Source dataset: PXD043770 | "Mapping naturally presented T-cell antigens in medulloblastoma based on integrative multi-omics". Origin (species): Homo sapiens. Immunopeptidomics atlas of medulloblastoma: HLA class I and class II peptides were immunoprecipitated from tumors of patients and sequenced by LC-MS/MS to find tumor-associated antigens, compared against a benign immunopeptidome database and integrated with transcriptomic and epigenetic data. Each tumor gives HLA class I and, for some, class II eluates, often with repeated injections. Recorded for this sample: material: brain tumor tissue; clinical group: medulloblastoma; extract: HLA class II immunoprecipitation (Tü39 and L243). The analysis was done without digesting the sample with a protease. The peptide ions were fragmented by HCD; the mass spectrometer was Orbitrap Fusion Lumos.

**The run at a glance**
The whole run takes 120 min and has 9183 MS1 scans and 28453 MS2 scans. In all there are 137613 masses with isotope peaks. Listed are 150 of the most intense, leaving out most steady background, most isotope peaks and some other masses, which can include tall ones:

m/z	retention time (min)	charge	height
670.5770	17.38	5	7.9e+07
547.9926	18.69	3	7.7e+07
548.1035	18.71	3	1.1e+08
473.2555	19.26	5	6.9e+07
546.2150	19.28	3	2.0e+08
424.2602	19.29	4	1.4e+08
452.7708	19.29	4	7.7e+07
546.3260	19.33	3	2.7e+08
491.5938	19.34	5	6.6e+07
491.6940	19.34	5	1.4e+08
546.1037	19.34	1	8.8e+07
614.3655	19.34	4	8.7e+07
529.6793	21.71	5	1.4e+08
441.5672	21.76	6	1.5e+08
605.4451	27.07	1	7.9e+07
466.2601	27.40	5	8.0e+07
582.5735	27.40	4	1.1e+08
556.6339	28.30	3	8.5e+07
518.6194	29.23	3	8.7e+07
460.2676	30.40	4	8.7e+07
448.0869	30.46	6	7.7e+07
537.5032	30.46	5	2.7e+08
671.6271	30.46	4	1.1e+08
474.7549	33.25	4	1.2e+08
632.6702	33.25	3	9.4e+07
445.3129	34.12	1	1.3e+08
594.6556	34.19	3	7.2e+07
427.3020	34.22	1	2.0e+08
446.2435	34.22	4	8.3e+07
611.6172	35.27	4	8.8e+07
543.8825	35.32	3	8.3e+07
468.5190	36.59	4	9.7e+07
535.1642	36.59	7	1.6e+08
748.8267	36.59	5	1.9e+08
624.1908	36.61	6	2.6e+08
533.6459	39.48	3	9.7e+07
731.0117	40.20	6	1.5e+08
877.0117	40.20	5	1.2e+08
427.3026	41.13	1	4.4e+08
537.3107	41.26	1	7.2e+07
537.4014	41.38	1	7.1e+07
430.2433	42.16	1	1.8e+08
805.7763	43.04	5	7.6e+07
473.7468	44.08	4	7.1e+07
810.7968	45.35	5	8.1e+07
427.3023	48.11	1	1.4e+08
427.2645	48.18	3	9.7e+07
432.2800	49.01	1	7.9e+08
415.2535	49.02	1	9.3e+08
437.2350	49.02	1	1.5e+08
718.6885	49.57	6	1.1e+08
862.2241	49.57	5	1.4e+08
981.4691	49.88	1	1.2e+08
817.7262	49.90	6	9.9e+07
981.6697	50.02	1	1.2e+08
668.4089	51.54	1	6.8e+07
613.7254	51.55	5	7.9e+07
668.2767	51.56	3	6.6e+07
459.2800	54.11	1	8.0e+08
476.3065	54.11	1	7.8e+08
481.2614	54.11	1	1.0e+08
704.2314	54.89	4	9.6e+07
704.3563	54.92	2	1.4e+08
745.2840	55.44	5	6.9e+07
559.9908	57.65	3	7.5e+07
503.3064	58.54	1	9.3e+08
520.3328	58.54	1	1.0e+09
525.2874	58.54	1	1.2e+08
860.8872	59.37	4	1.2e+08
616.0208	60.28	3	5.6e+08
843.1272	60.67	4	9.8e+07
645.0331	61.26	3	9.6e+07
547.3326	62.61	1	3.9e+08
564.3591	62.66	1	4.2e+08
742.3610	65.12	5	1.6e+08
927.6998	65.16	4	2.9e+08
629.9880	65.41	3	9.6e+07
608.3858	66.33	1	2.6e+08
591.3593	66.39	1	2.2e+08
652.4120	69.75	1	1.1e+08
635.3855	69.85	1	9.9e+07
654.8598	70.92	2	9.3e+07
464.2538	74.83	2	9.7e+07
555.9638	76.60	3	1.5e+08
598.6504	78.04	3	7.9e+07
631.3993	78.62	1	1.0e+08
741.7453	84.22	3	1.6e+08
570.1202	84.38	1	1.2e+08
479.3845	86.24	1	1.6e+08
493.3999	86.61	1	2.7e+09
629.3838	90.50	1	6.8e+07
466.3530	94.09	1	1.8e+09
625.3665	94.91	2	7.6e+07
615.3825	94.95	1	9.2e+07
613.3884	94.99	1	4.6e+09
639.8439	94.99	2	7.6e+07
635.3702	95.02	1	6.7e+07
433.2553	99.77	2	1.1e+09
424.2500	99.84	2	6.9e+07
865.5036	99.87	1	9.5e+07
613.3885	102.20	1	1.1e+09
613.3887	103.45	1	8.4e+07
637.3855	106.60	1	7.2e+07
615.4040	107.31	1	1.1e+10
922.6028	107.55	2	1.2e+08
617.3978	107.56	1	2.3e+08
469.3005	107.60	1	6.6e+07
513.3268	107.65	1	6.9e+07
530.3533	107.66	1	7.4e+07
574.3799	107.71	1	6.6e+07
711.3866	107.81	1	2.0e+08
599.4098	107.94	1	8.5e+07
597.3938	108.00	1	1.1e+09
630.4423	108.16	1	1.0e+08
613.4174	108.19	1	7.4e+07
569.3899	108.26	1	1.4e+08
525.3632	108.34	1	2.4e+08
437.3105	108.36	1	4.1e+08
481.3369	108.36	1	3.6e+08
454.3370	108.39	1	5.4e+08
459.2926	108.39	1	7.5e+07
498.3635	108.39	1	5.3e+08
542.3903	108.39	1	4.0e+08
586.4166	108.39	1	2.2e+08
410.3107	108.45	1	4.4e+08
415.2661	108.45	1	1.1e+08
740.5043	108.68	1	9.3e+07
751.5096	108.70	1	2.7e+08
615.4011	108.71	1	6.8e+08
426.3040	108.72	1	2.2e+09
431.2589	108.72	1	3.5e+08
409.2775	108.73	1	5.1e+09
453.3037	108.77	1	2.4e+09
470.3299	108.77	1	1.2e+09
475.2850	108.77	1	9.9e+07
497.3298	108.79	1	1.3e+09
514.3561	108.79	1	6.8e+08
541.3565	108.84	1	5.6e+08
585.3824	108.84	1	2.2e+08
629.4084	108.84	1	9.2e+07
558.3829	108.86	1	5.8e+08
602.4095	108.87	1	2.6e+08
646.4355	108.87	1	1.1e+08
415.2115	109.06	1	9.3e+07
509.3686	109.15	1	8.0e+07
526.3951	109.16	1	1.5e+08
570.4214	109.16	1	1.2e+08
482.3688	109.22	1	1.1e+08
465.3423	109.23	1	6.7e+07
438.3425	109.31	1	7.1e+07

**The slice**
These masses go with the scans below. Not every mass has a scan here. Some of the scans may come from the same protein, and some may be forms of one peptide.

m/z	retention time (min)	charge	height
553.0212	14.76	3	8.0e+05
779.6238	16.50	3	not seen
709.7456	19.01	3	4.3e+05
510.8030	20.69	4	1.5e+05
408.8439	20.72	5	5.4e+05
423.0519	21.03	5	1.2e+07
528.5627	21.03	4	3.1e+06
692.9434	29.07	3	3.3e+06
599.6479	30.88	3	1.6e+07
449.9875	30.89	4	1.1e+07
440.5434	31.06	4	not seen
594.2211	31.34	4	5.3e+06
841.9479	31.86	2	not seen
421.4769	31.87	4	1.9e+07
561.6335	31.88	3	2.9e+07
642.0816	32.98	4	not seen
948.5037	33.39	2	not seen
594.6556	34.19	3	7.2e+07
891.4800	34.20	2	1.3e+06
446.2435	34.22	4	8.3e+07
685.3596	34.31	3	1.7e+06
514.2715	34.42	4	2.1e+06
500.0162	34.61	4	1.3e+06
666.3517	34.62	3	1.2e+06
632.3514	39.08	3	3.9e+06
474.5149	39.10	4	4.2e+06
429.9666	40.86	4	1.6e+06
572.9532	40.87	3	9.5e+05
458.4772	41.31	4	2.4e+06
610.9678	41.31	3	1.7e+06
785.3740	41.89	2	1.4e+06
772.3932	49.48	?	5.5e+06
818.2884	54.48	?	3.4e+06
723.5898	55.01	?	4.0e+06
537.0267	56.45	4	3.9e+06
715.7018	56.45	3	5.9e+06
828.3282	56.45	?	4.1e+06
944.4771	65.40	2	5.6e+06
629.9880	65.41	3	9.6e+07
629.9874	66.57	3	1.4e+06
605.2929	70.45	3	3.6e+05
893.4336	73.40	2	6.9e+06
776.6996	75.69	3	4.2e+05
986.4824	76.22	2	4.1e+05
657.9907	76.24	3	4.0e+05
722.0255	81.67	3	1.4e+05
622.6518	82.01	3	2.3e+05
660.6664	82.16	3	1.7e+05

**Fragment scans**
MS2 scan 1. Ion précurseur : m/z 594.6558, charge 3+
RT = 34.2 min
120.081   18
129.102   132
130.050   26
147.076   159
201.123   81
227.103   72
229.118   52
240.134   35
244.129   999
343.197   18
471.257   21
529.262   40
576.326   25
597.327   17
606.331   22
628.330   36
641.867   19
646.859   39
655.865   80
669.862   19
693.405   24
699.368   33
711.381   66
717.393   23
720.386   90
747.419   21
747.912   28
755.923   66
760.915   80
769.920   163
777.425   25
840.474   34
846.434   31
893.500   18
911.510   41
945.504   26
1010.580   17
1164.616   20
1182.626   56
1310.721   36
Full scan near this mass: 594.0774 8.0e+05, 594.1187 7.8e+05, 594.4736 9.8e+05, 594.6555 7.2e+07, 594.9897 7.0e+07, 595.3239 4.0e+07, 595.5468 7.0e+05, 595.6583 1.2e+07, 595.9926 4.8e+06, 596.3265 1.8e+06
Peak assignments:
immonium F	120.081
y1-NH3	130.050
y1	147.076
a2	201.123
y2-NH3	227.103
b2	229.118
y2	244.129
y3	343.197
b5	529.262
b6	628.330
b12^2	669.862
b7	699.368
b13-H2O^2	711.381
b13^2	720.386
b14-H2O^2	760.915
b14^2	769.920
y14^2	777.425
b8	846.434
b9	945.504
Possible peptides:
- VEKGDVAFVKHQTVPQ, probability 98%
From: Serotransferrin (TF, P02787)

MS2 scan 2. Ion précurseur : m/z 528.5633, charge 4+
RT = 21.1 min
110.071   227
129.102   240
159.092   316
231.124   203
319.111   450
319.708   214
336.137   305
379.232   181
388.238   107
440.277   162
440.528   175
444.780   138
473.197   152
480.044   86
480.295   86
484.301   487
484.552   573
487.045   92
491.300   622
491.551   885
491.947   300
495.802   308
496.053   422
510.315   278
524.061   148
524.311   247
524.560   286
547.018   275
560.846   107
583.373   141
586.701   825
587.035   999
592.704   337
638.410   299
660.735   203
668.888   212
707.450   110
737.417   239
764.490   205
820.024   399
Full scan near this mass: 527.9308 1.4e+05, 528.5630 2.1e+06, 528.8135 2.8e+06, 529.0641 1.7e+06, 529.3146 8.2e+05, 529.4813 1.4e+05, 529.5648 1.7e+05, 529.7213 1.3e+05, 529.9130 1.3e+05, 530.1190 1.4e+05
Peak assignments:
immonium H	110.071
immonium W	159.092
b6^2	319.708
y2	336.137
b7-H2O^2	379.232
b7^2	388.238
b8^2	444.780
y3	473.197
y12^3	491.947
b5	510.315
parent-H2O^4	524.061
parent-NH3^4	524.311
parent-NH3^4 13C	524.560
b15^3	547.018
b16^3	592.704
b6	638.410
y11^2	668.888
b13^2	707.450
y12^2	737.417
b15^2	820.024
Possible peptides:
- ARGPKKHLKRVAAPKHWM, probability 90%
From: Small ribosomal subunit protein eS4, X isoform (RPS4X, P62701) (or a close relative)

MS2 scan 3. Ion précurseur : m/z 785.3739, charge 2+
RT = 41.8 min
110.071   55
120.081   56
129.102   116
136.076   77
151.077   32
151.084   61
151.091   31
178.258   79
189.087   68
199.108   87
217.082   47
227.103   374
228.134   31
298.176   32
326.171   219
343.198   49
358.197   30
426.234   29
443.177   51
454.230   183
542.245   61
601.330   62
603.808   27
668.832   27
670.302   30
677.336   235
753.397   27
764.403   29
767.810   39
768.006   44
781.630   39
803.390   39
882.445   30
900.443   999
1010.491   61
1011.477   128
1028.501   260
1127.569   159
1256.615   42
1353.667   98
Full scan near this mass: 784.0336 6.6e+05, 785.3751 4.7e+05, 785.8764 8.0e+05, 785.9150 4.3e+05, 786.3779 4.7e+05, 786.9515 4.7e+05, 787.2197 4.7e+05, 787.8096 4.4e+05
Peak assignments:
a2	189.087
internal EP-CO	199.108
b2	217.082
internal EP	227.103
internal VQ	228.134
internal SPL	298.176
internal PEV	326.171
y3	358.197
b4	443.177
internal PEVQ	454.230
b5	542.245
y5	601.330
b6	670.302
y12^2	677.336
y7	803.390
y8	900.443
y9-H2O	1010.491
y9-NH3	1011.477
y9	1028.501
y10	1127.569
y11	1256.615
y12	1353.667
Possible peptides:
- SEPEVQPSDRSPLE, probability 99%
From: Unconventional myosin-IXb (MYO9B, Q13459)

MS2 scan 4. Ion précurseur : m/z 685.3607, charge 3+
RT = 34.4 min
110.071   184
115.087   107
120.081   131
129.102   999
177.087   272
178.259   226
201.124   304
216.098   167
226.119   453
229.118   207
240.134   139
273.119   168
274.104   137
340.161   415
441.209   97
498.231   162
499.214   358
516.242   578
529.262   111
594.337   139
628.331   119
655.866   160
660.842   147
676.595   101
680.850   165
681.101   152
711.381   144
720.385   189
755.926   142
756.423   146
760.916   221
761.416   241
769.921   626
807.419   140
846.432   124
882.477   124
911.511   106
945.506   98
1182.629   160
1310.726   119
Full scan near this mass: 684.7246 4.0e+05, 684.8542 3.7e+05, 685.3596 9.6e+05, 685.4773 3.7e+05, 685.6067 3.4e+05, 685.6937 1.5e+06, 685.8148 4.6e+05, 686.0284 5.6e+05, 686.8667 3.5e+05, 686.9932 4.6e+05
Relative to scan 1, this peptide measures about 272.11 Da heavier. Recurring here: scan 1's b2, b5, b6, b8, b9, b13^2 and b14^2. Shifted by that mass: scan 1's y2 to 516.242 (y5 here).
Peak assignments:
immonium H	110.071
immonium F	120.081
y2	177.087
a2	201.124
internal NT	216.098
internal PQ	226.119
b2	229.118
y3-H2O	273.119
y3-NH3	274.104
internal PQN	340.161
internal PQNT	441.209
y5-H2O	498.231
y5-NH3	499.214
y5	516.242
b5	529.262
b6	628.331
b13-H2O^2	711.381
b13^2	720.385
b14-H2O^2	760.916
b14-H2O^2 13C	761.416
b14^2	769.921
b8	846.432
b16^2	882.477
b9	945.506
Possible peptides:
- VEKGDVAFVKHQTVPQNTG, probability 99%
From: Serotransferrin (TF, P02787)

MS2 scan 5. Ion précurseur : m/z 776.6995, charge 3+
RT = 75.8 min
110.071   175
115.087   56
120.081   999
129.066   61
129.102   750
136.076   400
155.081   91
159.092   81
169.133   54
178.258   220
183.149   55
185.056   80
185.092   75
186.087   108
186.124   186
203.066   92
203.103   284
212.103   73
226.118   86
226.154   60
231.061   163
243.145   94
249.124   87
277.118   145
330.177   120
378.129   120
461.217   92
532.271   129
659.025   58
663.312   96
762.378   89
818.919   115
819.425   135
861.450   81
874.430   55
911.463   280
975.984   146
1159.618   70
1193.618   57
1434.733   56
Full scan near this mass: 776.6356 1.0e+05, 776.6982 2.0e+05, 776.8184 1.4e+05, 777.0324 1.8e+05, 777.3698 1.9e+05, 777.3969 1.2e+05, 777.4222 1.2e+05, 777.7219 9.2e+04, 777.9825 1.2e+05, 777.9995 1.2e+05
Peak assignments:
immonium F	120.081
y2-H2O	185.092
internal GQ	186.087
internal GK	186.124
a2	203.066
y2	203.103
internal KP	226.154
b2	231.061
internal GGK	243.145
internal FE-CO	249.124
internal FE	277.118
internal SGGK	330.177
b3	378.129
y6	532.271
y7	663.312
y14^2	762.378
y15^2	818.919
y15^2 13C	819.425
y16-NH3^2	874.430
y17^2	911.463
y18^2	975.984
Possible peptides:
- DDFEGQLESDRFLLMSGGKPS, probability 90%
From: Reelin (RELN, P78509)

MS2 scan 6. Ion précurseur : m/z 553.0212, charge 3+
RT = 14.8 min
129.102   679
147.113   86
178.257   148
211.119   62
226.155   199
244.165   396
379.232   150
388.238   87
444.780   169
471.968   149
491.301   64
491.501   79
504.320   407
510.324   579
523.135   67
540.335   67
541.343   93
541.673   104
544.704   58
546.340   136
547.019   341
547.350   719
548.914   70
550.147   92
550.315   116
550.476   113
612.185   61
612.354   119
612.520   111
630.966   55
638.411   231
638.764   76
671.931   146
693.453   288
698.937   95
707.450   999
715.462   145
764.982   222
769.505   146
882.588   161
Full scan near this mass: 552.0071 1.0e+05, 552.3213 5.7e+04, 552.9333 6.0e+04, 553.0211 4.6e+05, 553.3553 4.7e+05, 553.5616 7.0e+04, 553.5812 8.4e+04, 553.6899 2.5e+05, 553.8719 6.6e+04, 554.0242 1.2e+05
Compared with scan 2, this peptide measures about 454.18 Da lighter. Recurring here: that scan's b6, b7^2, b8^2 and b13^2.
Peak assignments:
y1-H2O	129.102
y1	147.113
b2-NH3	211.119
y2-H2O	226.155
y2	244.165
b7-H2O^2	379.232
b7^2	388.238
b8^2	444.780
parent-H2O^3	547.019
parent-NH3^3	547.350
b6	638.411
b12^2	671.931
b13-NH3^2	698.937
b13^2	707.450
y13^2	715.462
y7	769.505
y8	882.588
Possible peptides:
- ARGPKKHLKRVAAPK, probability 99%
From: Small ribosomal subunit protein eS4, X isoform (RPS4X, P62701) (or a close relative)

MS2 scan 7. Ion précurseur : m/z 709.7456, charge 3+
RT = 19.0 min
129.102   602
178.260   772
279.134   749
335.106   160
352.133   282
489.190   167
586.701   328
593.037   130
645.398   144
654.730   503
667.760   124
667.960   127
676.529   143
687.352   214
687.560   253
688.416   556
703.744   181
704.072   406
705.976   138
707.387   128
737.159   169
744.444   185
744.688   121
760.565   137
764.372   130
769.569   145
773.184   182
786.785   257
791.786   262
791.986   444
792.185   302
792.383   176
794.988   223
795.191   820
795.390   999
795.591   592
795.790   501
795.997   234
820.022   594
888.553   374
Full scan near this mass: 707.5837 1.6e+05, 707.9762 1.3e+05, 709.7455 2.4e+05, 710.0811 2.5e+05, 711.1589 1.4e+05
Compared with scan 2, this peptide measures about 15.99 Da heavier. Recurring here: that scan's b15^2. Shifted by that mass: scan 2's y2 to 352.133, y3 to 489.190.
Peak assignments:
y2	352.133
y3	489.190
parent-CH4SO^3	688.416
parent-H2O^3	703.744
parent-NH3^3	704.072
b15^2	820.022
b8	888.553
Possible peptides:
- ARGPKKHLKRVAAPKHWM(ox), probability 55%
From: Small ribosomal subunit protein eS4, X isoform (RPS4X, P62701) (or a close relative), if the peptide is right

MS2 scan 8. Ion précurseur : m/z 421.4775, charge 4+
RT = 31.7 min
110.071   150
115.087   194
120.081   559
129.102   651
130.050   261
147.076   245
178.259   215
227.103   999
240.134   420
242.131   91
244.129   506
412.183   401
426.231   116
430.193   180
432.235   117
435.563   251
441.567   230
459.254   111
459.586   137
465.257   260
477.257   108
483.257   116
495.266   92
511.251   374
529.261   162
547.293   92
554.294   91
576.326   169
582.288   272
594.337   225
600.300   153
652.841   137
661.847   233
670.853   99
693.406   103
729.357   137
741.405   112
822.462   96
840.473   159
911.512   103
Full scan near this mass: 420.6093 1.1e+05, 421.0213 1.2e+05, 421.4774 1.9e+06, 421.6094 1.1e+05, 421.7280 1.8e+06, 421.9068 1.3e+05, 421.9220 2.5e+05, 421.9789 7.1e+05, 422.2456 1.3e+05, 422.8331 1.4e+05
Against scan 1, the neutral mass is about 99.06 Da lighter. Recurring here: scan 1's y1 and y2. Moved by the same mass, divided by the ion's charge: that scan's b5 to 430.193 (b4 here), b6 to 529.261 (b5 here), b7 to 600.300 (b6 here), b13^2 to 670.853 (b12^2 here).
Peak assignments:
immonium H	110.071
immonium F	120.081
y1-NH3	130.050
y1	147.076
y2-NH3	227.103
b2-H2O	240.134
y2	244.129
b4-H2O	412.183
y4-H2O	426.231
b4	430.193
internal KHQT	495.266
b5-H2O	511.251
b5	529.261
b10-H2O^2	547.293
y5-H2O	554.294
b6-H2O	582.288
b6	600.300
b12-H2O^2	661.847
b12^2	670.853
b7-H2O	729.357
Possible peptides:
- EKGDVAFVKHQTVPQ, probability 90%
From: Serotransferrin (TF, P02787)

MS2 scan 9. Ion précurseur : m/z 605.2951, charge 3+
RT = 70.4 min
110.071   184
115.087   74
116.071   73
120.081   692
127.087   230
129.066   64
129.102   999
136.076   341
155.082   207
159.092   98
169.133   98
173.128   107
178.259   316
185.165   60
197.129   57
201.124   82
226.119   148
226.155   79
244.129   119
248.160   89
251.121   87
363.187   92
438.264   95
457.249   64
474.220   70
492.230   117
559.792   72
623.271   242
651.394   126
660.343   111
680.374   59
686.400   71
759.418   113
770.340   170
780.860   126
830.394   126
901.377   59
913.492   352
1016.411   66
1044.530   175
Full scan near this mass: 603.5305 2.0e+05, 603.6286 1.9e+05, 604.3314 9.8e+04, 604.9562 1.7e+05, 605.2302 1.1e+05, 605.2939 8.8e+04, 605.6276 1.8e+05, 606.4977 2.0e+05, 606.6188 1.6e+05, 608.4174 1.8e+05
Peak assignments:
y2-NH3^2	116.071
immonium F	120.081
a2	127.087
b2	155.082
internal PV-CO	169.133
internal PV	197.129
a3	226.155
internal DK	244.129
y2	248.160
y3	363.187
b9^2	457.249
y4-H2O	474.220
y4	492.230
y5	623.271
b7	651.394
y6	770.340
y13^2	780.860
y14^2	830.394
y7	901.377
b9	913.492
y8	1016.411
b10	1044.530
Possible peptides:
- GPVGRIAFDMFMEDKT, probability 99%
From: Reelin (RELN, P78509)

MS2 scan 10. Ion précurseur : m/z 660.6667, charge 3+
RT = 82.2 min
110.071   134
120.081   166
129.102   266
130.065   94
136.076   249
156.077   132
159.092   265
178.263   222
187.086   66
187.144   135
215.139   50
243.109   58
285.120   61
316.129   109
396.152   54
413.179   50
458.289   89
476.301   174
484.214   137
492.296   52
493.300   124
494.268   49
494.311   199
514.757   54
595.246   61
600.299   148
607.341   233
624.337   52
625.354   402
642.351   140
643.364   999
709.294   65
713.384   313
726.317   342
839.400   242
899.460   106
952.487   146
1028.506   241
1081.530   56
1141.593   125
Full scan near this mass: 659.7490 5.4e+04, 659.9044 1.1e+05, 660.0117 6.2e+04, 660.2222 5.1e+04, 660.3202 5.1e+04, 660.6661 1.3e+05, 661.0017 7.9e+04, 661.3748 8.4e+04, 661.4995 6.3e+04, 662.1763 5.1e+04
Peak assignments:
immonium H	110.071
y1	156.077
immonium W	159.092
internal NQ	243.109
y2	285.120
internal WE	316.129
y3-NH3	396.152
y3	413.179
y4	484.214
b9^2	514.757
y5-NH3	595.246
b6	600.299
y6-NH3	709.294
b7	713.384
y6	726.317
y7	839.400
b8	899.460
y8	952.487
b9	1028.506
y9	1081.530
b10	1141.593
Possible peptides:
- GGKEDLIWELLNQAQEH, probability 99%
From: Serotransferrin (TF, P02787)

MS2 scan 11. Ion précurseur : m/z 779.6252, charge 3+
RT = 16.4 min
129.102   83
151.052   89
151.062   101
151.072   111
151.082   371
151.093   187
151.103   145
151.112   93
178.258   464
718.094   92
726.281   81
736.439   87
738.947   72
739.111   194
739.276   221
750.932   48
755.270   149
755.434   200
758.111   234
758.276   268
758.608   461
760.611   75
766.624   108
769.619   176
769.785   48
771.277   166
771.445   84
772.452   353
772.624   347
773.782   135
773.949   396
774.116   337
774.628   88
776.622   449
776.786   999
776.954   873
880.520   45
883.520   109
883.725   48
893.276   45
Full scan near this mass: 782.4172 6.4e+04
Peak assignments: nothing assigned
Possible peptides: no confident match

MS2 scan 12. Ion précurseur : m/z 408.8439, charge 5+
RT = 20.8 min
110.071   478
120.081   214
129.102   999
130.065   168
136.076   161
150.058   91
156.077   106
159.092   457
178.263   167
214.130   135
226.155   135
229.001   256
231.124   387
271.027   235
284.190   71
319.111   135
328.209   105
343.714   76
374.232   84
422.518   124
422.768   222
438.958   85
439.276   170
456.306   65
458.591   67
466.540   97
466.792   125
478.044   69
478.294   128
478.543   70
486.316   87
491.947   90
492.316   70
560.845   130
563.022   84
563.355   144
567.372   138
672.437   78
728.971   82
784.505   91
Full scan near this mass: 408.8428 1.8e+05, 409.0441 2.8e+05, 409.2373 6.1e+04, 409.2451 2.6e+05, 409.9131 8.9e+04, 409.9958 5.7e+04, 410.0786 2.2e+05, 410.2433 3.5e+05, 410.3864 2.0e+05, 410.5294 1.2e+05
Against scan 2, this peptide measures about 71.04 Da lighter. Shared peaks include scan 2's y12^3. Shifted by that mass, divided by the ion's charge: scan 2's b5 to 439.276 (b4 here), b6 to 567.372 (b5 here), b6^2 to 284.190 (b5^2 here), b15^2 to 784.505 (b14^2 here).
Peak assignments:
immonium H	110.071
y1	150.058
immonium W	159.092
b2	214.130
b5^2	284.190
b6-H2O^2	343.714
b4	439.276
y12^3	491.947
b5	567.372
b14^2	784.505
Possible peptides:
- RGPKKHLKRVAAPKHWM, probability 90%
From: Small ribosomal subunit protein eS4, X isoform (RPS4X, P62701) (or a close relative)

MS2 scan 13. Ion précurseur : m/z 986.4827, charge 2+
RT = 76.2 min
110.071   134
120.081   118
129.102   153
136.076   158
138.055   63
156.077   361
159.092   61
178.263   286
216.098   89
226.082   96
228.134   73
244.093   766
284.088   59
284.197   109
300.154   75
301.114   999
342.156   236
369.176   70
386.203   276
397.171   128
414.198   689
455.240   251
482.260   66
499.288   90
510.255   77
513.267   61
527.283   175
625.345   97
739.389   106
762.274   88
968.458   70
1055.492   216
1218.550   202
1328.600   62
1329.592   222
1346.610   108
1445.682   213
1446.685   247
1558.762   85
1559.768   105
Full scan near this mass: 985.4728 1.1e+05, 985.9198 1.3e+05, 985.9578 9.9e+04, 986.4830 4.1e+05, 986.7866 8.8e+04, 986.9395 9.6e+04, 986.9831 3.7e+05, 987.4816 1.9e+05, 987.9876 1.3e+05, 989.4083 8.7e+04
Peak assignments:
immonium H	110.071
immonium Y	136.076
y1	156.077
immonium W	159.092
a2	216.098
b2-H2O	226.082
internal VQ	228.134
b2	244.093
b3-NH3	284.088
internal GLI	284.197
internal EGL	300.154
b3	301.114
y2	342.156
a4	386.203
b4-NH3	397.171
b4	414.198
y3	455.240
a5	499.288
b5-NH3	510.255
b5	527.283
y5	625.345
y6	739.389
y8	968.458
y9	1055.492
y10	1218.550
y11-H2O	1328.600
y11	1346.610
y12	1445.682
y12 13C	1446.685
y13	1558.762
y13 13C	1559.768
Possible peptides:
- NEGLIVQYSNDNGILWH, probability 99%
From: Reelin (RELN, P78509)

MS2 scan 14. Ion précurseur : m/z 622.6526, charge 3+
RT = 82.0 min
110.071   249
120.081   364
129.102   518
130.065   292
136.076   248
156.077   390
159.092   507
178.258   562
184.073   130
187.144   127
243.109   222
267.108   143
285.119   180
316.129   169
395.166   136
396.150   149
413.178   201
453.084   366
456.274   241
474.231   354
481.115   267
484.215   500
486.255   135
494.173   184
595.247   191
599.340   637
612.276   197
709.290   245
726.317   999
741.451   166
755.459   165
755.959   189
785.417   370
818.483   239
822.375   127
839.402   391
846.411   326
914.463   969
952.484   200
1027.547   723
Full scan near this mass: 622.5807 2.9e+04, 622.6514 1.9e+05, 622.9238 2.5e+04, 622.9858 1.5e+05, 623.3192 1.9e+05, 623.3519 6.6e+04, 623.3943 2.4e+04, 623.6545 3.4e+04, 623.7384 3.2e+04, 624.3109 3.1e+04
Relative to scan 10, the neutral mass is about 114.04 Da lighter. The peaks in common include scan 10's y1, y2, y3, y4, y6, y7 and y8. Shifted by that mass: scan 10's b6 to 486.255 (b4 here), b7 to 599.340 (b5 here), b8 to 785.417 (b6 here), b9 to 914.463 (b7 here), b10 to 1027.547 (b8 here).
Peak assignments:
immonium H	110.071
y1	156.077
immonium W	159.092
internal NQ	243.109
y2-H2O	267.108
y2	285.119
internal WE	316.129
y3-H2O	395.166
y3-NH3	396.150
y3	413.178
y4	484.215
b4	486.255
y5-NH3	595.247
b5	599.340
y5	612.276
y6-NH3	709.290
y6	726.317
b6	785.417
y7-NH3	822.375
y7	839.402
b7	914.463
y8	952.484
b8	1027.547
Possible peptides:
- KEDLIWELLNQAQEH, probability 99%
From: Serotransferrin (TF, P02787)

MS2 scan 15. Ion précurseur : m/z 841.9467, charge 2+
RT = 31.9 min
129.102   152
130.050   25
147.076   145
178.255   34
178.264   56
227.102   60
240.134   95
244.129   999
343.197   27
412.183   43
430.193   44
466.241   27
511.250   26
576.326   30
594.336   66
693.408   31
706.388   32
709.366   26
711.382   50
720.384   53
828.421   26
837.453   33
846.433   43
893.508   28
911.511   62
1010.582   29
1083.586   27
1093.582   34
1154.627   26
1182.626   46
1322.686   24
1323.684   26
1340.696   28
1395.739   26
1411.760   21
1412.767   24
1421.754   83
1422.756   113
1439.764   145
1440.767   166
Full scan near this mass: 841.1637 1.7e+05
Same neutral mass as scan 8, at another charge and at about the same time. Shared peaks include scan 8's b4, y1 and y2.
Peak assignments:
y1-NH3	130.050
y1	147.076
y2-NH3	227.102
b2-H2O	240.134
y2	244.129
y3	343.197
b4-H2O	412.183
b4	430.193
internal HQTV	466.241
b5-H2O	511.250
y6	709.366
b13-H2O^2	711.382
b13^2	720.384
b8-H2O	828.421
y7	837.453
b8	846.433
y9	1083.586
b10-H2O	1093.582
y10	1154.627
b12-H2O	1322.686
b12-H2O 13C	1323.684
b12	1340.696
a13	1411.760
a13 13C	1412.767
b13-H2O	1421.754
b13-H2O 13C	1422.756
b13	1439.764
b13 13C	1440.767
Possible peptides:
- EKGDVAFVKHQTVPQ, probability 99%
From: Serotransferrin (TF, P02787)

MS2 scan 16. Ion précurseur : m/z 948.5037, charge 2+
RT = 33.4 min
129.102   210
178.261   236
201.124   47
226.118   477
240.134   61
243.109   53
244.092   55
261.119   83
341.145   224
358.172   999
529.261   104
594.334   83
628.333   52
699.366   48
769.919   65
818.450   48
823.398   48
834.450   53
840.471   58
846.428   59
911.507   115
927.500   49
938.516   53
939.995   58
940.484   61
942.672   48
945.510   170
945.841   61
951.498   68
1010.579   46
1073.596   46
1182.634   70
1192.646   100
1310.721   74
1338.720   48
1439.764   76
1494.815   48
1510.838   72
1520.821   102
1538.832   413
Relative to scan 1, the neutral mass is about 114.05 Da heavier. The peaks in common include that scan's b5, b6, b7, b8, b9 and b14^2. Moved by the same mass, divided by the ion's charge: scan 1's y1 to 261.119 (y2 here), y2 to 358.172 (y3 here), y14^2 to 834.450 (y15^2 here).
Peak assignments:
a2	201.124
internal PQ	226.118
y2-H2O	243.109
y2-NH3	244.092
y2	261.119
y3-NH3	341.145
y3	358.172
b5	529.261
b6	628.333
b7	699.366
b14^2	769.919
b15^2	818.450
y7	823.398
y15^2	834.450
b8	846.428
b9-H2O	927.500
parent-NH3^2	939.995
b9	945.510
y8	951.498
b10	1073.596
b11-H2O	1192.646
a12	1310.721
b12	1338.720
b13	1439.764
a14	1510.838
b14-H2O	1520.821
b14	1538.832
Possible peptides:
- VEKGDVAFVKHQTVPQN, probability 99%
From: Serotransferrin (TF, P02787)

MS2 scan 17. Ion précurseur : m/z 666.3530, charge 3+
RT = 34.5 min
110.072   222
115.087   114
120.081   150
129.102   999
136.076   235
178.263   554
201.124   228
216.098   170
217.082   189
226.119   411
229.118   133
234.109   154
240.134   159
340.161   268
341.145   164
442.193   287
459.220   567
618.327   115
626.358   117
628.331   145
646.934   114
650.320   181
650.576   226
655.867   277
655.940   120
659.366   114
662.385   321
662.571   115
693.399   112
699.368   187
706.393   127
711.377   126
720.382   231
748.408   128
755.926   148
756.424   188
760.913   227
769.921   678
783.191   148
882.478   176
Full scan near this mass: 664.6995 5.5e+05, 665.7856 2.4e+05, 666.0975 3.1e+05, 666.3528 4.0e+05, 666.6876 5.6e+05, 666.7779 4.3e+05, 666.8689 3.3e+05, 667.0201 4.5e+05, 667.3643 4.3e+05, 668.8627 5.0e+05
Compared with scan 4, the neutral mass is about 57.02 Da lighter. Recurring here: that scan's b2, b6, b13^2, b14^2 and b16^2. Moved by the same mass: that scan's y5 to 459.220 (y4 here).
Peak assignments:
immonium H	110.072
immonium F	120.081
a2	201.124
y2-H2O	216.098
y2-NH3	217.082
internal PQ	226.119
b2	229.118
y2	234.109
internal PQN	340.161
y4-NH3	442.193
y4	459.220
b6	628.331
b7	699.368
b13-H2O^2	711.377
b13^2	720.382
b14-H2O^2	760.913
b14^2	769.921
b16^2	882.478
Possible peptides:
- VEKGDVAFVKHQTVPQNT, probability 90%
From: Serotransferrin (TF, P02787)

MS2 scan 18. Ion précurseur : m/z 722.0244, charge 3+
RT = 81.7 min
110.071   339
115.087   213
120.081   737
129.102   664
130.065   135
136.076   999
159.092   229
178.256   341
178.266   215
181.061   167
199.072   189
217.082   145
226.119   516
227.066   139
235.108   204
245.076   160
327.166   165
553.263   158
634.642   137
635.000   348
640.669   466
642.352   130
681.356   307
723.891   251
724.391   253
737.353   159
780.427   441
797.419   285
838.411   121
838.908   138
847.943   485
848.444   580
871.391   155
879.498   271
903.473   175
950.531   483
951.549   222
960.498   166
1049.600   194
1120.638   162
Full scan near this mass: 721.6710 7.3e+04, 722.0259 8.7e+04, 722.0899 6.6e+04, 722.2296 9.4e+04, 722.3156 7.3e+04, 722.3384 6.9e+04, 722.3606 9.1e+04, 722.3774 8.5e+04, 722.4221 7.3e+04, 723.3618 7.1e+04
Peak assignments:
immonium F	120.081
immonium Y	136.076
a2	217.082
internal PQ	226.119
b2-H2O	227.066
internal YA	235.108
b2	245.076
internal PQT	327.166
y5	553.263
y17^3	640.669
y12^2	642.352
y6	681.356
y13^2	723.891
y13^2 13C	724.391
y7	780.427
y14^2	797.419
y15^2	847.943
y15^2 13C	848.444
y8	879.498
y9	950.531
y17^2	960.498
y10	1049.600
y11	1120.638
Possible peptides:
- EDPQTFYYAVAVVKKDSGF, probability 99%
From: Serotransferrin (TF, P02787)

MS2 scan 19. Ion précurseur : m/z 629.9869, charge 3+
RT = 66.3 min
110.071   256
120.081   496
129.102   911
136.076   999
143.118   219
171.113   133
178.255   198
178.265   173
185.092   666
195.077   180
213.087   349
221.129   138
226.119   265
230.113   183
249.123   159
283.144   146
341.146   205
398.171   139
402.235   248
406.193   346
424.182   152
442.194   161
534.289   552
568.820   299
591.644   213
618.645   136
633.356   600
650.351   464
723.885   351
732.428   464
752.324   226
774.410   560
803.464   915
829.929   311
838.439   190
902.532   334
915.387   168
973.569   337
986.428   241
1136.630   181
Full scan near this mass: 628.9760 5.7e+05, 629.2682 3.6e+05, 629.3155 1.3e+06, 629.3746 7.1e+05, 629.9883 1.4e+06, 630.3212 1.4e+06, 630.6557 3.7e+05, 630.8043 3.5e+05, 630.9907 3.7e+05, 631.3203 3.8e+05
Peak assignments:
immonium F	120.081
immonium Y	136.076
internal AV-CO	143.118
internal AV	171.113
a2	185.092
b2-H2O	195.077
b2	213.087
internal TF-CO	221.129
internal PQ	226.119
internal QT	230.113
internal TF	249.123
b3	341.146
internal YYA	398.171
y8^2	402.235
y4	406.193
b4-H2O	424.182
b4	442.194
y5	534.289
y11^2	568.820
y16^3	591.644
y6	633.356
y12^2	650.351
y13^2	723.885
y7	732.428
b6	752.324
y14^2	774.410
y8	803.464
y15-NH3^2	829.929
y15^2	838.439
y9	902.532
b7	915.387
y10	973.569
b8	986.428
y11	1136.630
Possible peptides:
- DPQTFYYAVAVVKKDSG, probability 99%
From: Serotransferrin (TF, P02787)

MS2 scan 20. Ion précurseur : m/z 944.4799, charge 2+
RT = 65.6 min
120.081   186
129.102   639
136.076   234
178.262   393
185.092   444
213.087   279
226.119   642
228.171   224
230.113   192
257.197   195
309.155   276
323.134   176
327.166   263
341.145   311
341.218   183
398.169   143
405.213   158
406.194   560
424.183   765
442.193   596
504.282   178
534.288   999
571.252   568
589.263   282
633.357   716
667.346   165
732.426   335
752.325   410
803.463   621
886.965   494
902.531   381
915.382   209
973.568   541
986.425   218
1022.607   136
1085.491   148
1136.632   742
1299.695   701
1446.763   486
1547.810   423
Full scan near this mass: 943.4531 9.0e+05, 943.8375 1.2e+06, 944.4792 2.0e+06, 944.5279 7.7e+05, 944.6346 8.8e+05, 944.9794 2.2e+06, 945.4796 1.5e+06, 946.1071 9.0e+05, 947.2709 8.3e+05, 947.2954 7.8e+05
The same neutral mass as scan 19, in a different charge state. The peaks in common include scan 19's y4, y5, y6, y7, y8, y9, y10 and y11.
Peak assignments:
immonium F	120.081
immonium Y	136.076
a2	185.092
b2	213.087
internal PQ	226.119
internal VK	228.171
internal QT	230.113
internal KK	257.197
internal PQT-H2O	309.155
b3-H2O	323.134
internal PQT	327.166
b3	341.145
internal AVAV	341.218
internal YYA	398.169
internal YAVA	405.213
y4	406.194
b4-H2O	424.183
b4	442.193
y5	534.288
b5-H2O	571.252
b5	589.263
y6	633.357
y7	732.426
b6	752.325
y8	803.463
y16^2	886.965
y9	902.531
b7	915.382
y10	973.568
b8	986.425
b9	1085.491
y11	1136.632
y12	1299.695
y13	1446.763
y14	1547.810
Possible peptides:
- DPQTFYYAVAVVKKDSG, probability 99%
From: Serotransferrin (TF, P02787)

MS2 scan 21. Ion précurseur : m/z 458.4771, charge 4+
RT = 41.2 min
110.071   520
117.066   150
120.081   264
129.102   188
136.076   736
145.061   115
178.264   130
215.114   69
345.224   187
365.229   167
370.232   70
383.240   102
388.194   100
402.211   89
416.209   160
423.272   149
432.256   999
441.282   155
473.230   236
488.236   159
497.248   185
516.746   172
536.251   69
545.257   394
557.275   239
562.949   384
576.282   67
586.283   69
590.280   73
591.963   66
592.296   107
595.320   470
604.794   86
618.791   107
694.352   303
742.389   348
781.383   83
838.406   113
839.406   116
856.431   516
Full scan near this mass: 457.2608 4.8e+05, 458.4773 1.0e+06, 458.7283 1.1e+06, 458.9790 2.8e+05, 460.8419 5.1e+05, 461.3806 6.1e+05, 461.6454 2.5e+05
Peak assignments:
immonium H	110.071
a2	117.066
immonium F	120.081
immonium Y	136.076
b2	145.061
y2-NH3	215.114
y3	345.224
b4	388.194
y4	432.256
b9^2	488.236
y8^2	497.248
b10-H2O^2	536.251
b10^2	545.257
y14^3	562.949
y15^3	591.963
y15^3 13C	592.296
y5	595.320
b11^2	618.791
y6	742.389
b8	838.406
y7-NH3	839.406
y7	856.431
Possible peptides:
- GSSRLSSYHNFYSIRG, probability 99%
From: Reelin (RELN, P78509)

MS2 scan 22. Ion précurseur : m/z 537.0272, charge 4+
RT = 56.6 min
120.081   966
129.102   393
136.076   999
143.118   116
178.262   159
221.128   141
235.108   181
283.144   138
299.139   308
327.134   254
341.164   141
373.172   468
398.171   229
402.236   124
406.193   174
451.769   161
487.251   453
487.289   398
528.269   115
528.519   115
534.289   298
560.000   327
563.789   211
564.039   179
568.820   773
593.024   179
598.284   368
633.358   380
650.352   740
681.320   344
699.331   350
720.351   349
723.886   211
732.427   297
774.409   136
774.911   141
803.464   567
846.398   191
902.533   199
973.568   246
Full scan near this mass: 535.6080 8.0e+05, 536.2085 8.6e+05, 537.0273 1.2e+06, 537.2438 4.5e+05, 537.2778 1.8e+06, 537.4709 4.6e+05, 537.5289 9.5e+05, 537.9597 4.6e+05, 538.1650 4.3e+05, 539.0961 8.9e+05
Against scan 20, the neutral mass is about 257.13 Da heavier. Shared peaks include scan 20's y4, y5, y6, y7, y8, y9 and y10. Shifted by that mass: that scan's b3 to 598.284 (b5 here), b4 to 699.331 (b6 here), b5 to 846.398 (b7 here).
Peak assignments:
immonium F	120.081
immonium Y	136.076
internal YA	235.108
internal YY-CO	299.139
internal YY	327.134
b6-H2O^2	341.164
b3	373.172
internal YYA	398.171
y8^2	402.236
y4	406.193
y9^2	451.769
y10^2	487.289
y5	534.289
y11^2	568.820
b5	598.284
y6	633.358
y12^2	650.352
b6-H2O	681.320
b6	699.331
y13^2	723.886
y7	732.427
y14^2	774.409
y14^2 13C	774.911
y8	803.464
b7	846.398
y9	902.533
y10	973.568
Possible peptides:
- KEDPQTFYYAVAVVKKDSG, probability 99%
From: Serotransferrin (TF, P02787)

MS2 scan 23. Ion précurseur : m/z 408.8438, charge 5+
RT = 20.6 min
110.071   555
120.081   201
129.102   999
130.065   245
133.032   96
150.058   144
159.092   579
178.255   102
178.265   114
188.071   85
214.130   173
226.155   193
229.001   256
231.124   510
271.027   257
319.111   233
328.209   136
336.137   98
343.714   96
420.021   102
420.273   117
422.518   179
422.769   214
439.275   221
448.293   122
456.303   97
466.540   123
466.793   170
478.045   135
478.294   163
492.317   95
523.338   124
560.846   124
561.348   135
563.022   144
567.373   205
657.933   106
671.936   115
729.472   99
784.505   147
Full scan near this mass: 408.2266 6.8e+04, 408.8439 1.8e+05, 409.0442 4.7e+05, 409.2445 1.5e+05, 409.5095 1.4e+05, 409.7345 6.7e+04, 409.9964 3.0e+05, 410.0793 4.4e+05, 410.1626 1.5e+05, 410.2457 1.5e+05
The same precursor as scan 12 and at about the same time. Recurring here: scan 12's b2, b4, b5, b14^2 and y1.
Peak assignments:
immonium H	110.071
y1	150.058
immonium W	159.092
b2	214.130
y2	336.137
b6-H2O^2	343.714
b4	439.275
b12^3	448.293
b14^3	523.338
b5	567.373
b12^2	671.936
b14^2	784.505
Possible peptides:
- RGPKKHLKRVAAPKHWM, probability 90%
From: Small ribosomal subunit protein eS4, X isoform (RPS4X, P62701) (or a close relative)

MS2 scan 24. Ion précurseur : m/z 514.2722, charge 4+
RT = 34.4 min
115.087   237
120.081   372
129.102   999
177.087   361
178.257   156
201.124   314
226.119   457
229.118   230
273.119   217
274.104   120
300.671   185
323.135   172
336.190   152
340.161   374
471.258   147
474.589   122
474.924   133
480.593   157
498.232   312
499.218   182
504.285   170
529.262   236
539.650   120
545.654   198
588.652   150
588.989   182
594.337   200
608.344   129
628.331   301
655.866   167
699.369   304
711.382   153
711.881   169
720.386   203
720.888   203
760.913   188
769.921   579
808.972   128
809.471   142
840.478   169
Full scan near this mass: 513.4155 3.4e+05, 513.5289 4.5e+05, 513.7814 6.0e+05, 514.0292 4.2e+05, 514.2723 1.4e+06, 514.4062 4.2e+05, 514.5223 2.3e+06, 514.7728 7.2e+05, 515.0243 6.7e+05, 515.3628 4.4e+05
Same neutral mass as scan 4, in a different charge state and at about the same time. Recurring here: scan 4's b2, b5, b6, b13^2, b14^2 and y2.
Peak assignments:
immonium F	120.081
y2	177.087
a2	201.124
internal PQ	226.119
b2	229.118
y3-H2O	273.119
y3-NH3	274.104
internal PQN	340.161
b13^3	480.593
y5-H2O	498.232
y5-NH3	499.218
b5	529.262
b16^3	588.652
b16^3 13C	588.989
b6	628.331
b7	699.369
b13-H2O^2	711.382
b13-H2O^2 13C	711.881
b13^2	720.386
b13^2 13C	720.888
b14-H2O^2	760.913
b14^2	769.921
Possible peptides:
- VEKGDVAFVKHQTVPQNTG, probability 90%
From: Serotransferrin (TF, P02787)

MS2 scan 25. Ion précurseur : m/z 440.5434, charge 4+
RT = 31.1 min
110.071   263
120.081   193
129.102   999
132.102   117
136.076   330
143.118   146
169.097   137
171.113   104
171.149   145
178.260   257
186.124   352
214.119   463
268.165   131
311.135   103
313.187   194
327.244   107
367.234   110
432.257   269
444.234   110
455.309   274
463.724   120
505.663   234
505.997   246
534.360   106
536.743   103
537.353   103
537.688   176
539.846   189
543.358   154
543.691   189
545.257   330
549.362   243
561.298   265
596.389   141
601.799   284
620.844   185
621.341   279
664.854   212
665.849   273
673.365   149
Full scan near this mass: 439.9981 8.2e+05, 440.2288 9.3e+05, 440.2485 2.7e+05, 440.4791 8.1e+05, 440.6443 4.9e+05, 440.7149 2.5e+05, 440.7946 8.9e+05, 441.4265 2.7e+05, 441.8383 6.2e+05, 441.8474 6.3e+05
Peak assignments:
immonium H	110.071
y1	132.102
b4	455.309
b13^3	505.663
b13^3 13C	505.997
y9^2	539.846
b14^3	543.358
b14^3 13C	543.691
y10^2	596.389
Possible peptides:
- RLGKILKIHRNGKLL, probability 90%
From: Lysine-specific demethylase PHF2 (PHF2, O75151)

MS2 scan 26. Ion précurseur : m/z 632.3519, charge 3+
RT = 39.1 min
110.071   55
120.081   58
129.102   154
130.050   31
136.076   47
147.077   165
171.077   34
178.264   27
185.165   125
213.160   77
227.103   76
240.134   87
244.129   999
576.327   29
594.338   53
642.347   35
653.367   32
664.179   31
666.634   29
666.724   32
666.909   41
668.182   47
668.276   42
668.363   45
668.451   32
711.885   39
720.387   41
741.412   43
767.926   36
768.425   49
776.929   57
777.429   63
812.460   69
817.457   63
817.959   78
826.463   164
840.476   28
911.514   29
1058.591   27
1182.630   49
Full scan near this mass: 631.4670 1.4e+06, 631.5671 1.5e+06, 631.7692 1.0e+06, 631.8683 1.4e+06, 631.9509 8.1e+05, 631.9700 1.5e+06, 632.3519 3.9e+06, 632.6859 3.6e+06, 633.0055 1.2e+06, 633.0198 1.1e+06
Compared with scan 1, the neutral mass is about 113.09 Da heavier. The peaks in common include scan 1's y1, y2 and y14^2. Shifted by that mass, divided by the ion's charge: scan 1's b5 to 642.347 (b6 here), b6 to 741.412 (b7 here), b7 to 812.460 (b8 here), b9 to 1058.591 (b10 here), b13^2 to 776.929 (b14^2 here).
Peak assignments:
immonium H	110.071
immonium F	120.081
y1-NH3	130.050
y1	147.077
a2	185.165
b2	213.160
y2-NH3	227.103
y2	244.129
b6	642.347
b12-H2O^2	653.367
b7	741.412
b14-H2O^2	767.926
b14-H2O^2 13C	768.425
b14^2	776.929
y14^2	777.429
b8	812.460
b15-H2O^2	817.457
b15-H2O^2 13C	817.959
b15^2	826.463
b10	1058.591
Possible peptides:
- LVEKGDVAFVKHQTVPQ, probability 99%
From: Serotransferrin (TF, P02787)

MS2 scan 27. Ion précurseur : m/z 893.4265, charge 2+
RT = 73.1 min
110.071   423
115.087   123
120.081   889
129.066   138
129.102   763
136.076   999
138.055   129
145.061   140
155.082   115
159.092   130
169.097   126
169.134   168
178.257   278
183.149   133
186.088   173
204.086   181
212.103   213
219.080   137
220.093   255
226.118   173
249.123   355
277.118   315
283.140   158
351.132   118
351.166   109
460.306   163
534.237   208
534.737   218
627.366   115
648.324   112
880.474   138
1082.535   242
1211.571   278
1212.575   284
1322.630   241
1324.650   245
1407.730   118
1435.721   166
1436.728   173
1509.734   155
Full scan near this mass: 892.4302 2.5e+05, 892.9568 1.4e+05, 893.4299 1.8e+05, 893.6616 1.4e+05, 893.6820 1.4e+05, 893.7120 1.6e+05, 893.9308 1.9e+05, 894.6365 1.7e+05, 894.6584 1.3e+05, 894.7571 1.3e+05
Peak assignments:
immonium F	120.081
y3	220.093
a2	249.123
b2	277.118
y4	351.132
y8	880.474
y10	1082.535
y11	1211.571
y11 13C	1212.575
b11	1322.630
y12	1324.650
a12	1407.730
b12	1435.721
b12 13C	1436.728
y14	1509.734
Possible peptides:
- FEGQLESDRFLLMSGG, probability 99%
From: Reelin (RELN, P78509)

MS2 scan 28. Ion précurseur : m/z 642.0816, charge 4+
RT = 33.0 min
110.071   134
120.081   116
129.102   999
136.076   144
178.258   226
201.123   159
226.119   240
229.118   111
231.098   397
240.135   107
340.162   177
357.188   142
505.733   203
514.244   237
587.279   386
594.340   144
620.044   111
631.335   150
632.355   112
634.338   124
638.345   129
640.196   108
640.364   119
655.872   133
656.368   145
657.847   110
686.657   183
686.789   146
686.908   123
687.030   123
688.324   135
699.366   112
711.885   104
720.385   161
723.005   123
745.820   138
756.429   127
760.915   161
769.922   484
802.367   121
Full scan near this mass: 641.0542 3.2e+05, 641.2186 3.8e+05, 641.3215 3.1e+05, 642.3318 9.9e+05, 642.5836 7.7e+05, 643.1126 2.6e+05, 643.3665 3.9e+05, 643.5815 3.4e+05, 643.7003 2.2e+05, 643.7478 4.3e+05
Relative to scan 4, the neutral mass is about 511.24 Da heavier. Recurring here: that scan's b2, b13^2 and b14^2. Moved by the same mass: that scan's y2 to 688.324 (y7 here).
Peak assignments:
immonium H	110.071
immonium F	120.081
a2	201.123
internal PQ	226.119
b2	229.118
y2	231.098
internal PQN	340.162
internal GGKN	357.188
y10-NH3^2	505.733
y10^2	514.244
y6	587.279
y7	688.324
b7	699.366
b13^2	720.385
b14-H2O^2	760.915
b14^2	769.922
y8	802.367
Possible peptides:
- VEKGDVAFVKHQTVPQNTGGKNPD, probability 90%
From: Serotransferrin (TF, P02787)

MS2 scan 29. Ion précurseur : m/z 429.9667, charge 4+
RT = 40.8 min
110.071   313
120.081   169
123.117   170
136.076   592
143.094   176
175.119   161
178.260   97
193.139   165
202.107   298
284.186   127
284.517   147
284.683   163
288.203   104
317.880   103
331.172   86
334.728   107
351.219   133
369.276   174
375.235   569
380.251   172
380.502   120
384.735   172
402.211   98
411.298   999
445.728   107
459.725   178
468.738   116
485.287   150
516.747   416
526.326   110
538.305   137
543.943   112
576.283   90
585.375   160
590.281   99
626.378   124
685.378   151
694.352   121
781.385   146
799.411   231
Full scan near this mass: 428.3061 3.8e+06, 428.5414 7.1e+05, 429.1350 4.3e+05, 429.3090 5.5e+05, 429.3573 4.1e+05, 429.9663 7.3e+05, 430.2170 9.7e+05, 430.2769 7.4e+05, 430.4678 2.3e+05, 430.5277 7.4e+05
Peak assignments:
immonium H	110.071
immonium F	120.081
immonium Y	136.076
y1	175.119
y2	288.203
b3	331.172
y3	375.235
b8^2	459.725
y7^2	468.738
b9^2	516.747
y13^3	543.943
b10^2	590.281
b7	781.385
y6	799.411
Possible peptides:
- SSRLSSYHNFYSIR, probability 99%
From: Reelin (RELN, P78509)

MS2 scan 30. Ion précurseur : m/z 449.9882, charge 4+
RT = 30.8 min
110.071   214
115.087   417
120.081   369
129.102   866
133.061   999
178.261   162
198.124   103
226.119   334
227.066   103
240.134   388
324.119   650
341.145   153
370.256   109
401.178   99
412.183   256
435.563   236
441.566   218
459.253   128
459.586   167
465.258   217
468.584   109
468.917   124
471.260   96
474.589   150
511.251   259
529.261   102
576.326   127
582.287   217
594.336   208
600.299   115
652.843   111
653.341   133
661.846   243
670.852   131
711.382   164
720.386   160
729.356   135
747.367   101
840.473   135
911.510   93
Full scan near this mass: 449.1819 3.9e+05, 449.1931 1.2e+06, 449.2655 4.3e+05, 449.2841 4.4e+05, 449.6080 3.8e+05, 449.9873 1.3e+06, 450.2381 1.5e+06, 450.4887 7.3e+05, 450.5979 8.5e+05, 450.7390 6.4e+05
Compared with scan 16, the neutral mass is about 99.07 Da lighter. Shifted by that mass, divided by the ion's charge: scan 16's b6 to 529.261 (b5 here), b7 to 600.299 (b6 here), b8 to 747.367 (b7 here), b14^2 to 720.386 (b13^2 here).
Peak assignments:
immonium H	110.071
immonium F	120.081
y1	133.061
internal PQ-CO	198.124
internal PQ	226.119
b2-H2O	240.134
y3-NH3	341.145
b4-H2O	412.183
b5-H2O	511.251
b5	529.261
b6-H2O	582.287
b6	600.299
b12-H2O^2	661.846
b12^2	670.852
b13-H2O^2	711.382
b13^2	720.386
b7-H2O	729.356
b7	747.367
Possible peptides:
- EKGDVAFVKHQTVPQN, probability 90%
From: Serotransferrin (TF, P02787)

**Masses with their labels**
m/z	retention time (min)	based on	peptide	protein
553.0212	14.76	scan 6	ARGPKKHLKRVAAPK	RPS4X (or a close relative)
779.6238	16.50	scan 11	not assigned	-
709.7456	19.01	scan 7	ARGPKKHLKRVAAPKHWM(ox) (uncertain)	RPS4X (or a close relative), if the peptide is right
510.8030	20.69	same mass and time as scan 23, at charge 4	RGPKKHLKRVAAPKHWM	RPS4X (or a close relative)
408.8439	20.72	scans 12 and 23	RGPKKHLKRVAAPKHWM	RPS4X (or a close relative)
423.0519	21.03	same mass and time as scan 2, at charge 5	ARGPKKHLKRVAAPKHWM	RPS4X (or a close relative)
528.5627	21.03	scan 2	ARGPKKHLKRVAAPKHWM	RPS4X (or a close relative)
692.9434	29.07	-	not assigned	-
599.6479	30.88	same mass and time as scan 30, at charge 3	EKGDVAFVKHQTVPQN	TF
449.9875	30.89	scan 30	EKGDVAFVKHQTVPQN	TF
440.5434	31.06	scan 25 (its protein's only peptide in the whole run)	RLGKILKIHRNGKLL	PHF2 (rests on one peptide)
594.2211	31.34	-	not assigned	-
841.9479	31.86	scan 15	EKGDVAFVKHQTVPQ	TF
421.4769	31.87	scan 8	EKGDVAFVKHQTVPQ	TF
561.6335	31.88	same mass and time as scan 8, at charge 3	EKGDVAFVKHQTVPQ	TF
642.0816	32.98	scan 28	VEKGDVAFVKHQTVPQNTGGKNPD	TF
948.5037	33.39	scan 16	VEKGDVAFVKHQTVPQN	TF
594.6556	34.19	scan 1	VEKGDVAFVKHQTVPQ	TF
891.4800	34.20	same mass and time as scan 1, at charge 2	VEKGDVAFVKHQTVPQ	TF
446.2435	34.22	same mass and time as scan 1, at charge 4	VEKGDVAFVKHQTVPQ	TF
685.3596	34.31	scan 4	VEKGDVAFVKHQTVPQNTG	TF
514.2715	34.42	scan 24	VEKGDVAFVKHQTVPQNTG	TF
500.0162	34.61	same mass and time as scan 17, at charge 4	VEKGDVAFVKHQTVPQNT	TF
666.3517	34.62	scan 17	VEKGDVAFVKHQTVPQNT	TF
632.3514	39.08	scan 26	LVEKGDVAFVKHQTVPQ	TF
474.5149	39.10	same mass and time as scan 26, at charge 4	LVEKGDVAFVKHQTVPQ	TF
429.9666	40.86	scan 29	SSRLSSYHNFYSIR	RELN
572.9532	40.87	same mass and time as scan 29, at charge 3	SSRLSSYHNFYSIR	RELN
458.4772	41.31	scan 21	GSSRLSSYHNFYSIRG	RELN
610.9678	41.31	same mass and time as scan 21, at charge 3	GSSRLSSYHNFYSIRG	RELN
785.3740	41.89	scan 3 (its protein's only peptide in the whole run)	SEPEVQPSDRSPLE	MYO9B (rests on one peptide)
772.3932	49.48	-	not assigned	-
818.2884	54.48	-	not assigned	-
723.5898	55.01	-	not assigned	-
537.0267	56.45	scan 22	KEDPQTFYYAVAVVKKDSG	TF
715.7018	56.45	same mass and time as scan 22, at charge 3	KEDPQTFYYAVAVVKKDSG	TF
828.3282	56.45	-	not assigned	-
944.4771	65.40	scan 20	DPQTFYYAVAVVKKDSG	TF
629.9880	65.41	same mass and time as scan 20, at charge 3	DPQTFYYAVAVVKKDSG	TF
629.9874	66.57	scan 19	DPQTFYYAVAVVKKDSG	TF
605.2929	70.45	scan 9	GPVGRIAFDMFMEDKT	RELN
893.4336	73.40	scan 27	FEGQLESDRFLLMSGG	RELN
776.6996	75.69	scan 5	DDFEGQLESDRFLLMSGGKPS	RELN
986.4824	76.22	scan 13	NEGLIVQYSNDNGILWH	RELN
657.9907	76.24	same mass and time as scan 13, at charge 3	NEGLIVQYSNDNGILWH	RELN
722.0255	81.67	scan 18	EDPQTFYYAVAVVKKDSGF	TF
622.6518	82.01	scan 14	KEDLIWELLNQAQEH	TF
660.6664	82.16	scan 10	GGKEDLIWELLNQAQEH	TF

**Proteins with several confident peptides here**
- Scans 1, 4, 8, 10, 14, 15, 16, 17, 18, 19, 20, 22, 24, 26, 28 and 30: 13 peptides of Serotransferrin (TF, P02787). These scans cover residues 107-126, 276-292 and 543-567 of its 698 residues.
- Scans 2, 6, 12 and 23: 3 peptides of Small ribosomal subunit protein eS4, X isoform (RPS4X, P62701). These scans cover residues 2-19 of its 263 residues. Each could also come from a close relative. Scan 7 may belong here too.
- Scans 5, 9, 13, 21, 27 and 29: 6 peptides of Reelin (RELN, P78509). These scans cover residues 716-731, 1528-1544, 2171-2191 and 2690-2705 of its 3460 residues.